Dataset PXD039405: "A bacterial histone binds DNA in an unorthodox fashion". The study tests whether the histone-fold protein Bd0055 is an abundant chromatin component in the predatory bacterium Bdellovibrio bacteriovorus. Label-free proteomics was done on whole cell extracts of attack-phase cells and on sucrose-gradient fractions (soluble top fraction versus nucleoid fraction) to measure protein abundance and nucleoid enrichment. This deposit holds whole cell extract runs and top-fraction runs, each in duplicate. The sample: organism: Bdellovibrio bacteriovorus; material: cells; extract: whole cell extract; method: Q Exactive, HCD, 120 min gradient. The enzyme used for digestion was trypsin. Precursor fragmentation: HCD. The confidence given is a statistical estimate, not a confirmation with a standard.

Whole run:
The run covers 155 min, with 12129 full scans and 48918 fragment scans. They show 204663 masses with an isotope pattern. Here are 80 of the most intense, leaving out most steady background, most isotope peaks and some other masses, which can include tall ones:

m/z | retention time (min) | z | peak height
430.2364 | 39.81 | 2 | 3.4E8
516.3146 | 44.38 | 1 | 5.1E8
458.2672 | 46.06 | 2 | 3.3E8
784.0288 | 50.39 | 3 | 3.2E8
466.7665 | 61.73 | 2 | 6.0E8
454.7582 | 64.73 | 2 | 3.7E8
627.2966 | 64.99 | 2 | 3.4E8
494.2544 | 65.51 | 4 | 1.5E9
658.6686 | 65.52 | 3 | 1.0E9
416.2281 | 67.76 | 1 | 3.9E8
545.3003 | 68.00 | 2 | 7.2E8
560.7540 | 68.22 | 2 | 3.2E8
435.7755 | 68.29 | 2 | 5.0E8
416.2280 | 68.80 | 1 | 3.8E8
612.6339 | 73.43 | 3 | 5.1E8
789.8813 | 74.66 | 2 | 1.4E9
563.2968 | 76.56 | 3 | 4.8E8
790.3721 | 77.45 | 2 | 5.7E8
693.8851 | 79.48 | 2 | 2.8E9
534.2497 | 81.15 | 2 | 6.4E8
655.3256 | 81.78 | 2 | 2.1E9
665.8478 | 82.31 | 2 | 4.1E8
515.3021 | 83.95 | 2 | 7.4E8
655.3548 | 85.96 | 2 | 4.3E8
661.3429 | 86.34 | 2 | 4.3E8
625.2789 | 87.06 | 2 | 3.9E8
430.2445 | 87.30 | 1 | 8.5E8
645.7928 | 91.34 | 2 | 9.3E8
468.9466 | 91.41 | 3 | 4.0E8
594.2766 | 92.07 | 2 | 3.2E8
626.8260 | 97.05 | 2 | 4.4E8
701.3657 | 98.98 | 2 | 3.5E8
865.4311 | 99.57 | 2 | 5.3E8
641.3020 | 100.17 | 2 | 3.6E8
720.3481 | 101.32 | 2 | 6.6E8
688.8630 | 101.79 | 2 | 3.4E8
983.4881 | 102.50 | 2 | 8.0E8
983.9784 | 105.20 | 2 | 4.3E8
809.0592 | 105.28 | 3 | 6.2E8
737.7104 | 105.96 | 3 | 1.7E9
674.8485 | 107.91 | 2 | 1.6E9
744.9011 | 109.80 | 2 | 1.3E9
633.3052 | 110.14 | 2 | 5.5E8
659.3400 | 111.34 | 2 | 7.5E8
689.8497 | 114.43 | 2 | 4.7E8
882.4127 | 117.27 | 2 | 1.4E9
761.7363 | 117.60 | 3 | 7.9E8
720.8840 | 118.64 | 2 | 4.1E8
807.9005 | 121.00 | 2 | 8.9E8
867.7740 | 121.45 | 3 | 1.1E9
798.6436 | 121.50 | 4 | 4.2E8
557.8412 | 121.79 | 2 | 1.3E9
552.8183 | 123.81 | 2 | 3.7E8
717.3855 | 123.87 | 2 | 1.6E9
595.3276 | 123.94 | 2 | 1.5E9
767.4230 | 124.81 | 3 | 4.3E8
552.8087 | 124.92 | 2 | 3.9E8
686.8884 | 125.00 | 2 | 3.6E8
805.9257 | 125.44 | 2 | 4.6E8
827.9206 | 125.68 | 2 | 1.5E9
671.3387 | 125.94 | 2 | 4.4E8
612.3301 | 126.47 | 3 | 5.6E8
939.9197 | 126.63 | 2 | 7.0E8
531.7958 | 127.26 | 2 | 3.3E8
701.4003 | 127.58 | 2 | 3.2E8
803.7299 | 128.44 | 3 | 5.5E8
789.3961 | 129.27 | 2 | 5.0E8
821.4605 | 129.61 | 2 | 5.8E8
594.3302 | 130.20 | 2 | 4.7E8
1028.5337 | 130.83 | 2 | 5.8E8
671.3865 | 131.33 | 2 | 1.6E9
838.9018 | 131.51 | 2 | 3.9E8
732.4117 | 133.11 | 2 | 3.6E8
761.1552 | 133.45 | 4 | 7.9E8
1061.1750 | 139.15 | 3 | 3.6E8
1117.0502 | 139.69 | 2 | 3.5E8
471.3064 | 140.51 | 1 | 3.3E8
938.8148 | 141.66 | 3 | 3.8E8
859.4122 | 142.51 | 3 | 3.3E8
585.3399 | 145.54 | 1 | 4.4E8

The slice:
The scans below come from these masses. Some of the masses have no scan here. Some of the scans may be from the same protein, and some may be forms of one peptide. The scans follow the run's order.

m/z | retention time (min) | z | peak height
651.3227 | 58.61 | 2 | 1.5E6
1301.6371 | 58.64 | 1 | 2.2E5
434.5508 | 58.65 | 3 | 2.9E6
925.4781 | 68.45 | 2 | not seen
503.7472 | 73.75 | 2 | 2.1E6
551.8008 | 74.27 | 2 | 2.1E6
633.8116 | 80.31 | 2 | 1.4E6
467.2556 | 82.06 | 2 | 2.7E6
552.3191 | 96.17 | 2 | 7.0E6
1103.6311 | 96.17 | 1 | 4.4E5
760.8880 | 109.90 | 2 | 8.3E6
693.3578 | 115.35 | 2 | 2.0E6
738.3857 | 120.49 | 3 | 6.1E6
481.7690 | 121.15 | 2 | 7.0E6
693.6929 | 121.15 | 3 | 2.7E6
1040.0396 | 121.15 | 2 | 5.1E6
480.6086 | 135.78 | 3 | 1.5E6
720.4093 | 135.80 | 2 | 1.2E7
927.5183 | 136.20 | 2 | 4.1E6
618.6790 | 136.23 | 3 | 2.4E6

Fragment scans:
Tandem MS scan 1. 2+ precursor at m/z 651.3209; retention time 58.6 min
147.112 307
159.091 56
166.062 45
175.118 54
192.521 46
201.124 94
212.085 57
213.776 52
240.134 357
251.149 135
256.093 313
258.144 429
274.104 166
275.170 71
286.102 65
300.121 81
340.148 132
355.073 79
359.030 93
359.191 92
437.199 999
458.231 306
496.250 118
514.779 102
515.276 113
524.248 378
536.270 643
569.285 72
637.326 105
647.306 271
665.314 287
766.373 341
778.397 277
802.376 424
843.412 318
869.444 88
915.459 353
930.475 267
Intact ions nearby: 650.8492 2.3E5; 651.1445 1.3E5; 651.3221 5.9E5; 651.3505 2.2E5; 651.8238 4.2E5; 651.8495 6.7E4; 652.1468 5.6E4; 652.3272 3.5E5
Identified fragments:
y_1 +K 147.112
y_4 +PYE 536.270
y_5 +E 665.314
y_6 +I 778.397
y_7 +H 915.459
y_7++ 458.231
y_8++ +I 514.779
b_3 +ASD 274.104
b_5 +IH 524.248
b_6 +I 637.326
b_7 +E 766.373
y_2-H2O 258.144
y_5-H2O 647.306
b_3-H2O 256.093
a_5 496.250
internal-IH 251.149
y_8++ iso1 515.276
Possible peptides:
* ASDIHIEPYEK (prob. 99%)
Protein: protein-secreting ATPase (Bd1596, Q6MMN0)

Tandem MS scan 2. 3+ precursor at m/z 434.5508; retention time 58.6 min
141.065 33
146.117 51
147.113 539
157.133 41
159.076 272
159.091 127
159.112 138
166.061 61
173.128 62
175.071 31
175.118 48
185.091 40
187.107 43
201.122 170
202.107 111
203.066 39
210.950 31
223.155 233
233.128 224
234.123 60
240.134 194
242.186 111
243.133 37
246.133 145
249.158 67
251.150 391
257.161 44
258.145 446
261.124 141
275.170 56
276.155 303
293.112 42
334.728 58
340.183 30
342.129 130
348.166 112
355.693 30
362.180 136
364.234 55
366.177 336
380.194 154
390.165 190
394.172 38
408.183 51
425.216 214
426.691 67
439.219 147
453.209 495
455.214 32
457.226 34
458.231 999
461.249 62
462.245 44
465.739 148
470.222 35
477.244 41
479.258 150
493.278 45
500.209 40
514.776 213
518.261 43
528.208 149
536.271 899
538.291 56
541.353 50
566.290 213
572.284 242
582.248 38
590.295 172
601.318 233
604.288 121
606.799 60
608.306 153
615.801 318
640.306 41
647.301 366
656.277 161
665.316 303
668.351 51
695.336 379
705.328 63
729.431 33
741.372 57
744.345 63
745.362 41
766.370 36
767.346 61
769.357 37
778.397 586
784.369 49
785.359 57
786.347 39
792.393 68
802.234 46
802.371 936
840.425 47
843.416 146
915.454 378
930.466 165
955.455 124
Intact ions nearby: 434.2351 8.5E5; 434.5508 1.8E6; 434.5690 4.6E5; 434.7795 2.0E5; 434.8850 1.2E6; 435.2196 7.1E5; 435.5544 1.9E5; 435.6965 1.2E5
The same neutral mass as scan 1, in a different charge state and at about the same time. Recurring here: that scan's b_7, y_1, y_4, y_5, y_6, y_7, y_7++ and y_8++.
Identified fragments:
y_1 +K 147.113
y_2 +E 276.155
y_3 +Y 439.219
y_4 +P 536.271
y_5 +E 665.316
y_6 +I 778.397
y_7 +H 915.454
y_7++ 458.231
y_8++ +I 514.776
y_9++ +D 572.284
y_10++ +S 615.801
b_2 +AS 159.076
b_7 766.370
y_2-H2O 258.145
y_4-H2O 518.261
y_5-H2O 647.301
y_10-H2O++ 606.799
b_2-H2O 141.065
internal-IEP 340.183
internal-HIE-H2O 362.180
internal-IHI 364.234
internal-DIH 366.177
internal-HIE 380.194
internal-EPY 390.165
internal-SDIH 453.209
internal-HIEP 477.244
internal-DIHI 479.258
internal-IHIE 493.278
Possible peptides:
* ASDIHIEPYEK (prob. 99%)
Protein: protein-secreting ATPase (Bd1596, Q6MMN0)

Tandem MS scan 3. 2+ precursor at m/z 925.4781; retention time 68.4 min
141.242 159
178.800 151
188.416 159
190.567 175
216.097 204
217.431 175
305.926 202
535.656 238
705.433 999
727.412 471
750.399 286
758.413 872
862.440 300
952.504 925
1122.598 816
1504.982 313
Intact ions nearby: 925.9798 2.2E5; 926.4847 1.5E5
Identified fragments: nothing assigned
Possible peptides: no reliable match

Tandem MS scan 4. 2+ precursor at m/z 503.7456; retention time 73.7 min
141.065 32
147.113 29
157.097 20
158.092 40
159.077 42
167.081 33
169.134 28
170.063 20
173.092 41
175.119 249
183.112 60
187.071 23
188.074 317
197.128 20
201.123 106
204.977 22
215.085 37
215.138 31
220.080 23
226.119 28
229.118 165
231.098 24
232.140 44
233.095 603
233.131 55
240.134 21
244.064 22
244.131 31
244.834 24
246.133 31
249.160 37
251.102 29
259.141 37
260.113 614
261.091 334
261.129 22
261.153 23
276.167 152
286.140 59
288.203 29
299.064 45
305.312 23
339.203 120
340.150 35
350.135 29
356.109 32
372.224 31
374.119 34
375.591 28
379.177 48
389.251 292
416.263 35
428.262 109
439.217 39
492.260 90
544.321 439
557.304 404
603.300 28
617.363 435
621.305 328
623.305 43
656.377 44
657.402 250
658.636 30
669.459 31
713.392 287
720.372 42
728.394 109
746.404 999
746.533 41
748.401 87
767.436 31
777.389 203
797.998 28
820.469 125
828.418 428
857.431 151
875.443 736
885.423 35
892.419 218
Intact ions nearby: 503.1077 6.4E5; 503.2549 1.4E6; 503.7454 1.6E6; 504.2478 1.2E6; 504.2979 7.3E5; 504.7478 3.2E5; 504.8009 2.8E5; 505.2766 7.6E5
Identified fragments:
y_1 +R 175.119
y_2 +T 276.167
y_3 +L 389.251
y_5 +DI 617.363
y_6 +E 746.404
y_7 +E 875.443
b_2 +ME 261.091
y_1-NH3 158.092
y_2-NH3 259.141
y_3-NH3 372.224
y_6-H2O 728.394
y_7-H2O 857.431
a_2 233.095
internal-LT-H2O 197.128
internal-DI-CO 201.123
internal-LT 215.138
internal-DI 229.118
internal-EED-H2O 356.109
internal-EED 374.119
Possible peptides:
* MEEDILTR (prob. 99%)
Protein: protein-secreting ATPase (Bd1596, Q6MMN0)
Likely co-fragmented peptide: ADYIQQLR/2 at m/z 503.77, with b_2 187.071, y_2 288.203, b_3 350.135, y_3 416.263, y_4 544.321, y_5 657.402, y_6 820.469

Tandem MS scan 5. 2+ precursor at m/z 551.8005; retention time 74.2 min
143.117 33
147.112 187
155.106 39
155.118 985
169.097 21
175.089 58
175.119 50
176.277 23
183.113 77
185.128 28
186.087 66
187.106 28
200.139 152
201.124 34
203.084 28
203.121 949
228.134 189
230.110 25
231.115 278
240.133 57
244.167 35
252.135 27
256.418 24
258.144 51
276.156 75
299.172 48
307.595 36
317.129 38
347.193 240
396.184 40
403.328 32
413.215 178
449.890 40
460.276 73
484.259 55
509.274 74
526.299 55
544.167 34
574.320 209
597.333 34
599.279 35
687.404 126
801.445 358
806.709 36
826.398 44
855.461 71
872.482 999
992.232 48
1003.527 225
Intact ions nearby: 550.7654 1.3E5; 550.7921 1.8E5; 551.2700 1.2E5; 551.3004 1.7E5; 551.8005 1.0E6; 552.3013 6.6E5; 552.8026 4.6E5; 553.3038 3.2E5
Identified fragments:
y_1 +K 147.112
y_2 +E 276.156
y_3 +A 347.193
y_4 +I 460.276
y_5 +N 574.320
y_6 +L 687.404
y_7 +N 801.445
y_8 +A 872.482
y_9 +M 1003.527
b_2 +VM 231.115
y_2-H2O 258.144
y_8-NH3 855.461
a_2 203.121
internal-MA-CO 175.089
internal-IA 185.128
internal-AN 186.087
internal-NL-CO 200.139
internal-MA 203.084
internal-NL 228.134
internal-ANL 299.172
internal-MAN 317.129
internal-ANLN 413.215
Possible peptides:
* VMANLNIAEK (prob. 99%)
Protein: protein-secreting ATPase (Bd1596, Q6MMN0)

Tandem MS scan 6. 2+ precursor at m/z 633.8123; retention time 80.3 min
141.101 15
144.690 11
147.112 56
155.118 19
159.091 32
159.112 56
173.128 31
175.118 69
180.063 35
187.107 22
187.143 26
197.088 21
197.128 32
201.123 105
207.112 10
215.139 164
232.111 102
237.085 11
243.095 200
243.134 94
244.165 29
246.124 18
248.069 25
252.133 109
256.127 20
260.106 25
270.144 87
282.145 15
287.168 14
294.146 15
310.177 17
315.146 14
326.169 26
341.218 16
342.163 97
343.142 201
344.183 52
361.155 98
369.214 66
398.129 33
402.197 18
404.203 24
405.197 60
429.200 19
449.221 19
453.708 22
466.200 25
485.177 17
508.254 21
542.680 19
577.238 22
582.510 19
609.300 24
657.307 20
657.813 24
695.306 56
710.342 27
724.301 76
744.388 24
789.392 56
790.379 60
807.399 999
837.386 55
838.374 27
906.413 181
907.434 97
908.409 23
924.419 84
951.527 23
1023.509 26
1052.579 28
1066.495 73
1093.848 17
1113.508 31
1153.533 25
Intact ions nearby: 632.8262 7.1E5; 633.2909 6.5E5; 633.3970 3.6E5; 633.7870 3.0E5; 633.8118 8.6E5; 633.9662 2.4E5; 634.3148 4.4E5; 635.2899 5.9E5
Identified fragments:
y_1 +R 175.118
y_4 +FGE 508.254
y_5 +T 609.300
y_6 +T 710.342
y_7 +P 807.399
y_7++ 404.203
y_9 +C(+57.02)V 1066.495
y_10 +S 1153.533
b_2 +LS 201.123
b_3 +C(+57.02) 361.155
y_7-H2O 789.392
y_7-NH3 790.379
b_3-H2O 343.142
a_2 173.128
internal-VP 197.128
internal-C(+57.02)V-CO 232.111
internal-SC(+57.02) 248.069
internal-C(+57.02)V 260.106
Possible peptides:
* LSC(+57.02)VPTTFGER (prob. 99%)
Protein: protein-secreting ATPase (Bd1596, Q6MMN0)

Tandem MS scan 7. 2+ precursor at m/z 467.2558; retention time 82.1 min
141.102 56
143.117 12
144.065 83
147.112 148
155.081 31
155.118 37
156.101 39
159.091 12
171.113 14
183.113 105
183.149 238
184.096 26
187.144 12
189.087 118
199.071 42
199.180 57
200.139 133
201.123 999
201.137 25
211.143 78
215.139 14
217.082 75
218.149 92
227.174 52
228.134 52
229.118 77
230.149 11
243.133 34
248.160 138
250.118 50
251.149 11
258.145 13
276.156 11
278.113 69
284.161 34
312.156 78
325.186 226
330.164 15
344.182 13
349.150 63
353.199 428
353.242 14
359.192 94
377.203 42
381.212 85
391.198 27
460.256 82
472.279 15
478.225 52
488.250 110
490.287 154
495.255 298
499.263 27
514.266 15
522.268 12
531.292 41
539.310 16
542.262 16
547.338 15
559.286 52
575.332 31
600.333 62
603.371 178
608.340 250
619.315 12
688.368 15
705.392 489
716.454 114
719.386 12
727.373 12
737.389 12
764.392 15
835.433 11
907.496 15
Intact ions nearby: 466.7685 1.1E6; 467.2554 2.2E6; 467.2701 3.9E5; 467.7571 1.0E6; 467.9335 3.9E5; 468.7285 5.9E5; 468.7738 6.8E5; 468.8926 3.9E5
Identified fragments:
y_1 +K 147.112
y_2 +A 218.149
y_3 +Y 381.212
y_4 +N 495.255
y_5 +I 608.340
y_6 +P 705.392
y_6++ 353.199
b_2 +DL 229.118
y_2-H2O 200.139
y_4-NH3 478.225
y_6-NH3 688.368
a_2 201.123
internal-LP-CO 183.149
internal-LP 211.143
internal-NY-CO 250.118
internal-NY 278.113
internal-NYA 349.150
internal-INY 391.198
internal-PINY 488.250
internal-PINYA 559.286
Possible peptides:
* DLPINYAK (prob. 70%)
* DIPINYAK (prob. 25%)
Protein: protein-secreting ATPase (Bd1596, Q6MMN0)
Likely co-fragmented peptide: NLPGIGLHPNLEK/3 at m/z 467.93, with b_2 228.134, y_2 276.156, b_3 325.186, y_5 600.333, y_6 737.389, y_8 907.496

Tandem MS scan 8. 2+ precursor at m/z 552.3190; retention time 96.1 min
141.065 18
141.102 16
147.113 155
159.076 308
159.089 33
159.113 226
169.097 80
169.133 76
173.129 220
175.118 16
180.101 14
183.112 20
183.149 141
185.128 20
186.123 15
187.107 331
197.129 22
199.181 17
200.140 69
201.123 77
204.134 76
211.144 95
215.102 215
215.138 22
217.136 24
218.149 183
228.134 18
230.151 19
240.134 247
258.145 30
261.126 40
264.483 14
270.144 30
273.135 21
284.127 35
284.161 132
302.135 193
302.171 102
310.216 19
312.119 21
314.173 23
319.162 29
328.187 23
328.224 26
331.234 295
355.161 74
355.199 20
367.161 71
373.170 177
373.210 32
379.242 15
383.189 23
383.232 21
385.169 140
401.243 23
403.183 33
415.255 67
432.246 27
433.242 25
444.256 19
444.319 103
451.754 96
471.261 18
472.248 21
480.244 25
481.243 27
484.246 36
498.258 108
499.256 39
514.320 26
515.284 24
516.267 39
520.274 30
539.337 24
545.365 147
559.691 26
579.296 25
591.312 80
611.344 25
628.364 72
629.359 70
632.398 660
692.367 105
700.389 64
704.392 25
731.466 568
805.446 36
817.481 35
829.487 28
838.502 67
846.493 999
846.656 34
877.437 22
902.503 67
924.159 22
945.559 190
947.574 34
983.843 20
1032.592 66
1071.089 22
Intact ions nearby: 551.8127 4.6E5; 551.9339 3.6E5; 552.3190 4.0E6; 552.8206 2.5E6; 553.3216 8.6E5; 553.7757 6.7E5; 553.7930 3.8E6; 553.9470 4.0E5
Identified fragments:
y_1 +K 147.113
y_2 +A 218.149
y_3 +L 331.234
y_4 +I 444.319
y_5 +T 545.365
y_6 +S 632.398
y_7 +V 731.466
y_8 +D 846.493
y_9 +V 945.559
y_10 +S 1032.592
b_2 +AS 159.076
b_3 +V 258.145
b_4 +D 373.170
y_2-H2O 200.140
y_2-NH3 201.123
b_2-H2O 141.065
b_3-H2O 240.134
b_4-H2O 355.161
a_3 230.151
internal-SV-CO 159.113
internal-SV-H2O 169.097
internal-LA 185.128
internal-SV 187.107
internal-TI-H2O 197.129
internal-VD 215.102
internal-TI 215.138
internal-STI-H2O 284.161
internal-SVD 302.135
internal-STI 302.171
internal-VDV 314.173
internal-TIL 328.224
internal-DVST 403.183
internal-STIL 415.255
Possible peptides:
* ASVDVSTILAK (prob. 99%)
Protein: protein-secreting ATPase (Bd1596, Q6MMN0)

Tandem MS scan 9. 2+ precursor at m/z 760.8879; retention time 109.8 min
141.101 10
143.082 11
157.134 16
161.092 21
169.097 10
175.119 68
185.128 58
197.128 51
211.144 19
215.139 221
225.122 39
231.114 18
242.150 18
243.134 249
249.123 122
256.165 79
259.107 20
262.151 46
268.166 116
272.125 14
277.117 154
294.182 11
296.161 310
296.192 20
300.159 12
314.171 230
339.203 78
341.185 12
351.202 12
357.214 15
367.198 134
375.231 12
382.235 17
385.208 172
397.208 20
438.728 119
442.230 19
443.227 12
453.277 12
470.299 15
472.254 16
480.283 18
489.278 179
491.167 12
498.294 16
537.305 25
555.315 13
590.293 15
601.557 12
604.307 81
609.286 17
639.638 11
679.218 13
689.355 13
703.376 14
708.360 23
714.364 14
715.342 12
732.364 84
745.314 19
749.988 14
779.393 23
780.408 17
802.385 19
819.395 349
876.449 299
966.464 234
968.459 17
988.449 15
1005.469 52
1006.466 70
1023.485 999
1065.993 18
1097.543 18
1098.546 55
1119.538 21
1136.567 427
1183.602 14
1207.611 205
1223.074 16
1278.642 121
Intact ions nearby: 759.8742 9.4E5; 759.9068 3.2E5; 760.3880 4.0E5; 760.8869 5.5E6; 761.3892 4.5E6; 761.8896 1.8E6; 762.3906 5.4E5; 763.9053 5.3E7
Identified fragments:
y_1 +R 175.119
y_2 +S 262.151
y_3 +L 375.231
y_4 +N 489.278
y_5 +D 604.307
y_6 +Q 732.364
y_7 +S 819.395
y_8 +F 966.464
y_9 +G 1023.485
y_10 +L 1136.567
y_11 +A 1207.611
y_12 +A 1278.642
b_2 +EL 243.134
b_3 +A 314.171
b_4 +A 385.208
b_5 +L 498.294
b_6 +G 555.315
y_4-NH3 472.254
y_6-NH3 715.342
y_9-H2O 1005.469
y_9-NH3 1006.466
y_10-NH3 1119.538
b_2-H2O 225.122
b_3-H2O 296.161
b_4-H2O 367.198
b_5-H2O 480.283
b_6-H2O 537.305
a_2 215.139
a_4 357.214
a_5 470.299
internal-AA 143.082
internal-LA-CO 157.134
internal-LA 185.128
internal-ALG 242.150
internal-LAA 256.165
Possible peptides:
* ELAALGFSQDNLSR (prob. 99%)
Protein: protein-secreting ATPase (Bd1596, Q6MMN0)

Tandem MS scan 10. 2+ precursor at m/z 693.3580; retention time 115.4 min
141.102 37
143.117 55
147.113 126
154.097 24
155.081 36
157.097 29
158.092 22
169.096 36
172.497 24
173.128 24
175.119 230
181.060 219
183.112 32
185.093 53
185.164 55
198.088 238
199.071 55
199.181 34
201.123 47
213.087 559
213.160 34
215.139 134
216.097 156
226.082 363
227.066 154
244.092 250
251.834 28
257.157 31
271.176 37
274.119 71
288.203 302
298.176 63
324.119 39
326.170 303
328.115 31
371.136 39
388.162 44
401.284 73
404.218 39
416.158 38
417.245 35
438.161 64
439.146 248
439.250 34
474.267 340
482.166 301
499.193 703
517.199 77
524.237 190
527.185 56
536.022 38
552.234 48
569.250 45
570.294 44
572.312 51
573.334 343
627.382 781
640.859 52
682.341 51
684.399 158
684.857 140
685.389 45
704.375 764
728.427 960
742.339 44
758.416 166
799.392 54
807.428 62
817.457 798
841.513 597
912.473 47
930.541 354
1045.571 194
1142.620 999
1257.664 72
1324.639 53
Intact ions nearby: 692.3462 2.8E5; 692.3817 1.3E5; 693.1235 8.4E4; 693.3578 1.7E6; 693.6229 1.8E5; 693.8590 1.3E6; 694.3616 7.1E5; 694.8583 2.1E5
Identified fragments:
y_1 +R 175.119
y_2 +I 288.203
y_3 +E 417.245
y_4 +G 474.267
y_5 +V 573.334
y_6 +M 704.375
y_7 +I 817.457
y_8 +I 930.541
y_9 +D 1045.571
y_10 +P 1142.620
y_11 +D 1257.664
b_2 +QD 244.092
b_5 +PDI 569.250
b_6 +I 682.341
y_1-NH3 158.092
y_2-NH3 271.176
b_2-H2O 226.082
b_2-NH3 227.066
b_3-NH3 324.119
b_4-H2O 438.161
b_4-NH3 439.146
b_5-NH3 552.234
a_2 216.097
internal-VG 157.097
internal-DP-CO 185.093
internal-DP 213.087
internal-PDI 326.170
internal-DPD 328.115
internal-PDIIM 570.294
Possible peptides:
* QDPDIIMVGEIR (prob. 99%)
Protein: protein-secreting ATPase (Bd1596, Q6MMN0)

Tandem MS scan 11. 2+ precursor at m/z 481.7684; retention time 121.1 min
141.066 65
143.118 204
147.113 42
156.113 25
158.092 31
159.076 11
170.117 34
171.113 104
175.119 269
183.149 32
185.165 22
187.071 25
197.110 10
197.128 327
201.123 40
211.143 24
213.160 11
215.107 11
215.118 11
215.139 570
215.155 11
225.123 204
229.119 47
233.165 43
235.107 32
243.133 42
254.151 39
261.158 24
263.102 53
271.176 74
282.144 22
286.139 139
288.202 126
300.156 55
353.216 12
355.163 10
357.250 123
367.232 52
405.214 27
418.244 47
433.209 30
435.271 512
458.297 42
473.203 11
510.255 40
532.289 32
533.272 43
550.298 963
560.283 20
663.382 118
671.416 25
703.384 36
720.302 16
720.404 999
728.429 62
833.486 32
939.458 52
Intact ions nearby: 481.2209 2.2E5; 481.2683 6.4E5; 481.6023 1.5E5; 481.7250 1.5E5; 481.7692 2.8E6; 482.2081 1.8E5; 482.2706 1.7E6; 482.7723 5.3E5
Identified fragments:
y_1 +R 175.119
y_2 +I 288.202
y_3 +F 435.271
y_4 +D 550.298
y_5 +L 663.382
y_6 +G 720.404
y_7 +L 833.486
b_2 +EL 243.133
b_3 +G 300.156
y_1-NH3 158.092
y_2-NH3 271.176
y_3-NH3 418.244
y_4-H2O 532.289
y_4-NH3 533.272
b_2-H2O 225.123
b_3-H2O 282.144
b_5-H2O 510.255
a_2 215.139
internal-LG-CO 143.118
internal-LG 171.113
internal-LD-CO 201.123
internal-LD 229.119
internal-FI-CO 233.165
internal-DF-CO 235.107
internal-FI 261.158
internal-DF 263.102
internal-GLD 286.139
internal-GLDF 433.209
Possible peptides:
* ELGLDFIR (prob. 99%)
Protein: protein-secreting ATPase (Bd1596, Q6MMN0)

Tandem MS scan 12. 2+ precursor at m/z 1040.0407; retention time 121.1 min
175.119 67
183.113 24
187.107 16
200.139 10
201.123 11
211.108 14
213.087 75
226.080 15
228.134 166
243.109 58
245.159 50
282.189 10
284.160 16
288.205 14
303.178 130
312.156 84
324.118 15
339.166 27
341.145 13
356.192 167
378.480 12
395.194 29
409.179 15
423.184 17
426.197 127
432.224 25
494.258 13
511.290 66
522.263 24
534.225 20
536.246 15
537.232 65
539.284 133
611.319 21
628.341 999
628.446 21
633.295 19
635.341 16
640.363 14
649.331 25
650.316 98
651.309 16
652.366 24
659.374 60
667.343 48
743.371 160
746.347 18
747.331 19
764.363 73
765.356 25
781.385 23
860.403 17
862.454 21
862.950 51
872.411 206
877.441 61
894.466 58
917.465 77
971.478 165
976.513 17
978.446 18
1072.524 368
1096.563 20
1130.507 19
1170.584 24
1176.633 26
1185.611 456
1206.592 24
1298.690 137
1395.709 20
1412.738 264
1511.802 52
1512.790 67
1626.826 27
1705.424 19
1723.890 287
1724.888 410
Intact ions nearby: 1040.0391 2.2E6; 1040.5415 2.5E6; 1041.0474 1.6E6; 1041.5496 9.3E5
Identified fragments:
y_1 +R 175.119
y_2 +Q 303.178
y_3 +E 432.224
y_5 +PV 628.341
y_6 +D 743.371
y_7 +E 872.411
y_8 +V 971.478
y_9 +T 1072.524
y_10 +L 1185.611
y_11 +I 1298.690
y_12 +N 1412.738
y_13 +V 1511.802
y_14 +D 1626.826
y_15 +P 1723.890
y_15++ 862.454
b_2 +LN 228.134
b_3 +Q 356.192
b_6 +PDV 667.343
b_7 +N 781.385
b_8 +I 894.466
y_5-NH3 611.319
y_12-NH3 1395.709
y_16-H2O++ 917.465
b_2-NH3 211.108
b_3-NH3 339.166
b_6-H2O 649.331
b_6-NH3 650.316
b_7-NH3 764.363
b_8-NH3 877.441
a_2 200.139
internal-TV-H2O 183.113
internal-TV 201.123
internal-PD 213.087
internal-NQ 243.109
internal-PDV 312.156
internal-QPD 341.145
internal-PDVN 426.197
internal-PDVNI 539.284
internal-PDVNIL 652.366
y_15 iso1 1724.888
Possible peptides:
* LNQPDVNILTVEDPVEQR (prob. 99%)
Protein: protein-secreting ATPase (Bd1596, Q6MMN0)

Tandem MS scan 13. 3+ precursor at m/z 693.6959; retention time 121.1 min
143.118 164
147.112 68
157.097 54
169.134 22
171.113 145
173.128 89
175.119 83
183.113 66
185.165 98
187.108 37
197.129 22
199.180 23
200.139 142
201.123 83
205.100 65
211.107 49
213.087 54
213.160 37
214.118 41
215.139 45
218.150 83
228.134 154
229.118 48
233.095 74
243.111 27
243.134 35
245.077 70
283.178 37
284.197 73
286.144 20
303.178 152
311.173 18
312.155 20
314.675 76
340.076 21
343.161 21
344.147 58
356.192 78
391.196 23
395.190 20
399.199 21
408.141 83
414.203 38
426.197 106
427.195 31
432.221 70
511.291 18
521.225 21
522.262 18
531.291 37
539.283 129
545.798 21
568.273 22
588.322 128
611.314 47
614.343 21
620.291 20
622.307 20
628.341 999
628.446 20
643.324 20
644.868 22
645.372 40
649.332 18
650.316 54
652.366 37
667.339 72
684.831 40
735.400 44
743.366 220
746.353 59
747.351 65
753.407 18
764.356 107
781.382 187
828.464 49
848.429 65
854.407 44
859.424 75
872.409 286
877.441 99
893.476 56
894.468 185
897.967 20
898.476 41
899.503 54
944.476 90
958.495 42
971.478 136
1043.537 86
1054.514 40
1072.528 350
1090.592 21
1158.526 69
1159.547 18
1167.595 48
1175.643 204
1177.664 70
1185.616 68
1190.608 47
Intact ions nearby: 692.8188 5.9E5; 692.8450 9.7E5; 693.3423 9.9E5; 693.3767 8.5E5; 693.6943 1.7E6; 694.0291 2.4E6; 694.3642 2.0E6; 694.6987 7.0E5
Same neutral mass as scan 12, at another charge and at about the same time. Recurring here: that scan's y_2, y_3, y_5, y_6, y_7, y_8, y_9 and y_10.
Identified fragments:
y_1 +R 175.119
y_2 +Q 303.178
y_3 +E 432.221
y_4 +V 531.291
y_5 +P 628.341
y_5++ 314.675
y_6 +D 743.366
y_7 +E 872.409
y_8 +V 971.478
y_9 +T 1072.528
y_10 +L 1185.616
b_2 +LN 228.134
b_3 +Q 356.192
b_5 +PD 568.273
b_6 +V 667.339
b_7 +N 781.382
b_8 +I 894.468
y_5-NH3 611.314
y_7-H2O 854.407
y_9-H2O 1054.514
y_10-H2O 1167.595
b_2-NH3 211.107
b_6-H2O 649.332
b_6-NH3 650.316
b_7-NH3 764.356
b_8-NH3 877.441
b_10-H2O 1090.592
a_2 200.139
internal-PV-CO 169.134
internal-TV-CO 173.128
internal-TV-H2O 183.113
internal-PV 197.129
internal-TV 201.123
internal-PD 213.087
internal-VN 214.118
internal-LT 215.139
internal-VE 229.118
internal-NQ 243.111
internal-ED 245.077
internal-PDV 312.155
internal-VED 344.147
internal-PDVN 426.197
internal-PDVNI 539.283
internal-PDVNIL 652.366
Possible peptides:
* LNQPDVNILTVEDPVEQR (prob. 99%)
Protein: protein-secreting ATPase (Bd1596, Q6MMN0)

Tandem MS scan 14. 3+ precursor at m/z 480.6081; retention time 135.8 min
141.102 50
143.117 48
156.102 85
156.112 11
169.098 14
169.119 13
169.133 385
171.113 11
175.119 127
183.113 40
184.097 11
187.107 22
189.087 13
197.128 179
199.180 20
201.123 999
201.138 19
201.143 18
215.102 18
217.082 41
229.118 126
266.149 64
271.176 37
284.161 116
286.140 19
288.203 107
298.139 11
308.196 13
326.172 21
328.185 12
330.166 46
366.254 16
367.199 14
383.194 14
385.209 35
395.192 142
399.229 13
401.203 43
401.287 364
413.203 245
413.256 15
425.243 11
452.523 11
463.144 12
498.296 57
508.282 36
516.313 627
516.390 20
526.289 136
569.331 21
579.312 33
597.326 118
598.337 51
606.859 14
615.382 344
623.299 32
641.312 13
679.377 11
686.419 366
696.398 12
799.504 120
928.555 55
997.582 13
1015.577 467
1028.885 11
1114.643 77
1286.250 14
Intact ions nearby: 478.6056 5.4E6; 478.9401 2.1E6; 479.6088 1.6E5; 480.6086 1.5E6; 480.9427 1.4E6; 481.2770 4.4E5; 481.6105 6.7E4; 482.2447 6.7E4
Identified fragments:
y_1 +R 175.119
y_2 +I 288.203
y_3 +L 401.287
y_4 +D 516.313
y_5 +V 615.382
y_5++ 308.196
y_6 +A 686.419
y_7 +I 799.504
y_8 +E 928.555
y_9 +S 1015.577
y_10 +V 1114.643
b_2 +DI 229.118
b_3 +P 326.172
b_4 +V 425.243
b_6 +SE 641.312
y_2-NH3 271.176
b_6-H2O 623.299
a_2 201.123
internal-AV-CO 143.117
internal-VS-H2O 169.098
internal-PV-CO 169.133
internal-AV 171.113
internal-VS 187.107
internal-SE-CO 189.087
internal-PV 197.128
internal-VD 215.102
internal-SE 217.082
internal-PVS-H2O 266.149
internal-PVS 284.161
internal-AVD 286.140
internal-VDL 328.185
internal-SEI 330.166
internal-SEIA 401.203
internal-PVSE 413.203
internal-PVSEI 526.289
internal-PVSEIA 597.326
Possible peptides:
* DIPVSEIAVDLIR (prob. 99%)
Protein: protein-secreting ATPase (Bd1596, Q6MMN0)

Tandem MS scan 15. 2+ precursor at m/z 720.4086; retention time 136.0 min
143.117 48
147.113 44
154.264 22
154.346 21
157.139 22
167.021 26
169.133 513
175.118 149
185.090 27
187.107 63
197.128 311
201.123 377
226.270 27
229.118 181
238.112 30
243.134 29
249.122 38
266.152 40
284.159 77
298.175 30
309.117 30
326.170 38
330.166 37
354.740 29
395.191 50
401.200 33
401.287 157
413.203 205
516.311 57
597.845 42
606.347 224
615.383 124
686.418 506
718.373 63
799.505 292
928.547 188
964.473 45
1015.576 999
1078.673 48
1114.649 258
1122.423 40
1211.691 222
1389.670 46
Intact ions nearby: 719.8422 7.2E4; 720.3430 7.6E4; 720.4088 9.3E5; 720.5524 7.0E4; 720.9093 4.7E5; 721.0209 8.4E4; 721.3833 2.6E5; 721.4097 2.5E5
Same neutral mass as scan 14, in a different charge state and at about the same time. Recurring here: that scan's y_3, y_4, y_5, y_6, y_7, y_8, y_9 and y_10.
Identified fragments:
y_1 +R 175.118
y_3 +LI 401.287
y_4 +D 516.311
y_5 +V 615.383
y_6 +A 686.418
y_7 +I 799.505
y_8 +E 928.547
y_9 +S 1015.576
y_10 +V 1114.649
y_11 +P 1211.691
y_11++ 606.347
b_2 +DI 229.118
b_3 +P 326.170
y_11-NH3++ 597.845
a_2 201.123
a_3 298.175
internal-PV-CO 169.133
internal-VS 187.107
internal-PV 197.128
internal-EI 243.134
internal-PVS 284.159
internal-SEI 330.166
internal-SEIA 401.200
internal-PVSE 413.203
Possible peptides:
* DIPVSEIAVDLIR (prob. 99%)
Protein: protein-secreting ATPase (Bd1596, Q6MMN0)

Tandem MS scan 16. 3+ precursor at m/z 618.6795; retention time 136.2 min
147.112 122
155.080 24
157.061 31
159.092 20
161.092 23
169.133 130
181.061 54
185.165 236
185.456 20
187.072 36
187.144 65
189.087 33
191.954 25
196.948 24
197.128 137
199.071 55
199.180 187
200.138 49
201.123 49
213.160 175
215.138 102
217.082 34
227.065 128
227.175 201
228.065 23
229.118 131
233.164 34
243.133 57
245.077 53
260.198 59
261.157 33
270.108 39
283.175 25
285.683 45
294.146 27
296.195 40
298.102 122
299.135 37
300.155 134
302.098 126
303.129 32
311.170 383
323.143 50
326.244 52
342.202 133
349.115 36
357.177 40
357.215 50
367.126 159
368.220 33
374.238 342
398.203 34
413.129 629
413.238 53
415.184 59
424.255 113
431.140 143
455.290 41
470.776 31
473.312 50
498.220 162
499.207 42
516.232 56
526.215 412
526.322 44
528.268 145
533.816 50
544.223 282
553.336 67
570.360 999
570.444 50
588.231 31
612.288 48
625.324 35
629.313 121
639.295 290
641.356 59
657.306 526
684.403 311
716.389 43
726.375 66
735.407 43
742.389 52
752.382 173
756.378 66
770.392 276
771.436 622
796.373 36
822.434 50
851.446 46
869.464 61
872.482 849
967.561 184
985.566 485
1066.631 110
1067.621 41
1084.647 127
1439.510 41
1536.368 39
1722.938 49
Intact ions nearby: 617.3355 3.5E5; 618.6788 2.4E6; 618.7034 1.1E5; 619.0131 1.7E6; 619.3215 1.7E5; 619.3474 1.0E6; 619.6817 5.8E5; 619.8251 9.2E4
Identified fragments:
y_1 +K 147.112
y_2 +L 260.198
y_3 +N 374.238
y_4 +V 473.312
y_5 +P 570.360
y_5++ 285.683
y_6 +N 684.403
y_7 +S 771.436
y_8 +T 872.482
y_9 +L 985.566
y_10 +V 1084.647
b_2 +ED 245.077
b_4 +AD 431.140
b_5 +L 544.223
b_6 +L 657.306
b_7 +I 770.392
b_8 +V 869.464
y_3-NH3 357.215
y_5-NH3 553.336
y_9-H2O 967.561
y_10-H2O 1066.631
y_10-NH3 1067.621
y_10-H2O++ 533.816
b_2-H2O 227.065
b_3-H2O 298.102
b_4-H2O 413.129
b_5-H2O 526.215
b_6-H2O 639.295
b_7-H2O 752.382
b_8-H2O 851.446
a_2 217.082
a_5 516.232
a_6 629.313
internal-TS-CO 161.092
internal-PV-CO 169.133
internal-IV-CO 185.165
internal-DA 187.072
internal-LT-CO 187.144
internal-TS 189.087
internal-PV 197.128
internal-LL-CO 199.180
internal-DL-CO 201.123
internal-IV 213.160
internal-LT 215.138
internal-LL 227.175
internal-DL 229.118
internal-SNP 299.135
internal-ADL 300.155
internal-DAD 302.098
internal-TSN 303.129
internal-NPV 311.170
internal-LIV 326.244
internal-DLL 342.202
internal-SNPV 398.203
internal-ADLL 413.238
internal-DADL 415.184
internal-PVNL 424.255
Possible peptides:
* EDADLLIVLTSNPVNLK (prob. 99%)
Protein: protein-secreting ATPase (Bd1596, Q6MMN0)

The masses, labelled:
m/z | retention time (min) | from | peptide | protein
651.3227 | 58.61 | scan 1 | ASDIHIEPYEK | protein-secreting ATPase (Q6MMN0)
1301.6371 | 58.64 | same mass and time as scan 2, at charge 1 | ASDIHIEPYEK | protein-secreting ATPase (Q6MMN0)
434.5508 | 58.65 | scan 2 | ASDIHIEPYEK | protein-secreting ATPase (Q6MMN0)
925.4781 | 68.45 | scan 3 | unknown | -
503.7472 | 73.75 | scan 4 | MEEDILTR | protein-secreting ATPase (Q6MMN0)
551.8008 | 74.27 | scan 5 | VMANLNIAEK | protein-secreting ATPase (Q6MMN0)
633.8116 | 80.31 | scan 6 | LSC(+57.02)VPTTFGER | protein-secreting ATPase (Q6MMN0)
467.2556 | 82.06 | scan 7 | DLPINYAK (I or L uncertain) | protein-secreting ATPase (Q6MMN0)
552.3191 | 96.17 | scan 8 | ASVDVSTILAK | protein-secreting ATPase (Q6MMN0)
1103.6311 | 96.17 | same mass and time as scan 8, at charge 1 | ASVDVSTILAK | protein-secreting ATPase (Q6MMN0)
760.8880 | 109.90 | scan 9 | ELAALGFSQDNLSR | protein-secreting ATPase (Q6MMN0)
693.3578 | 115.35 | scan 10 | QDPDIIMVGEIR | protein-secreting ATPase (Q6MMN0)
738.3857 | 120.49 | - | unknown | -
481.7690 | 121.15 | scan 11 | ELGLDFIR | protein-secreting ATPase (Q6MMN0)
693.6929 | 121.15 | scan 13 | LNQPDVNILTVEDPVEQR | protein-secreting ATPase (Q6MMN0)
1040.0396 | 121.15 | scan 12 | LNQPDVNILTVEDPVEQR | protein-secreting ATPase (Q6MMN0)
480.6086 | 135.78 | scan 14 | DIPVSEIAVDLIR | protein-secreting ATPase (Q6MMN0)
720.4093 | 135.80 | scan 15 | DIPVSEIAVDLIR | protein-secreting ATPase (Q6MMN0)
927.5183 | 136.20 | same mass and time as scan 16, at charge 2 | EDADLLIVLTSNPVNLK | protein-secreting ATPase (Q6MMN0)
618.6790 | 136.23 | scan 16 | EDADLLIVLTSNPVNLK | protein-secreting ATPase (Q6MMN0)

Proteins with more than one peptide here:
- Scans 1, 2, 4, 5, 6, 7, 8, 9, 10, 11, 12, 13, 14, 15 and 16: 12 peptides of protein-secreting ATPase (Bd1596, Q6MMN0). These scans cover residues 2-12, 58-86, 95-111, 195-205, 237-246, 267-277, 291-312, 338-355 and 382-393 of its 564 residues.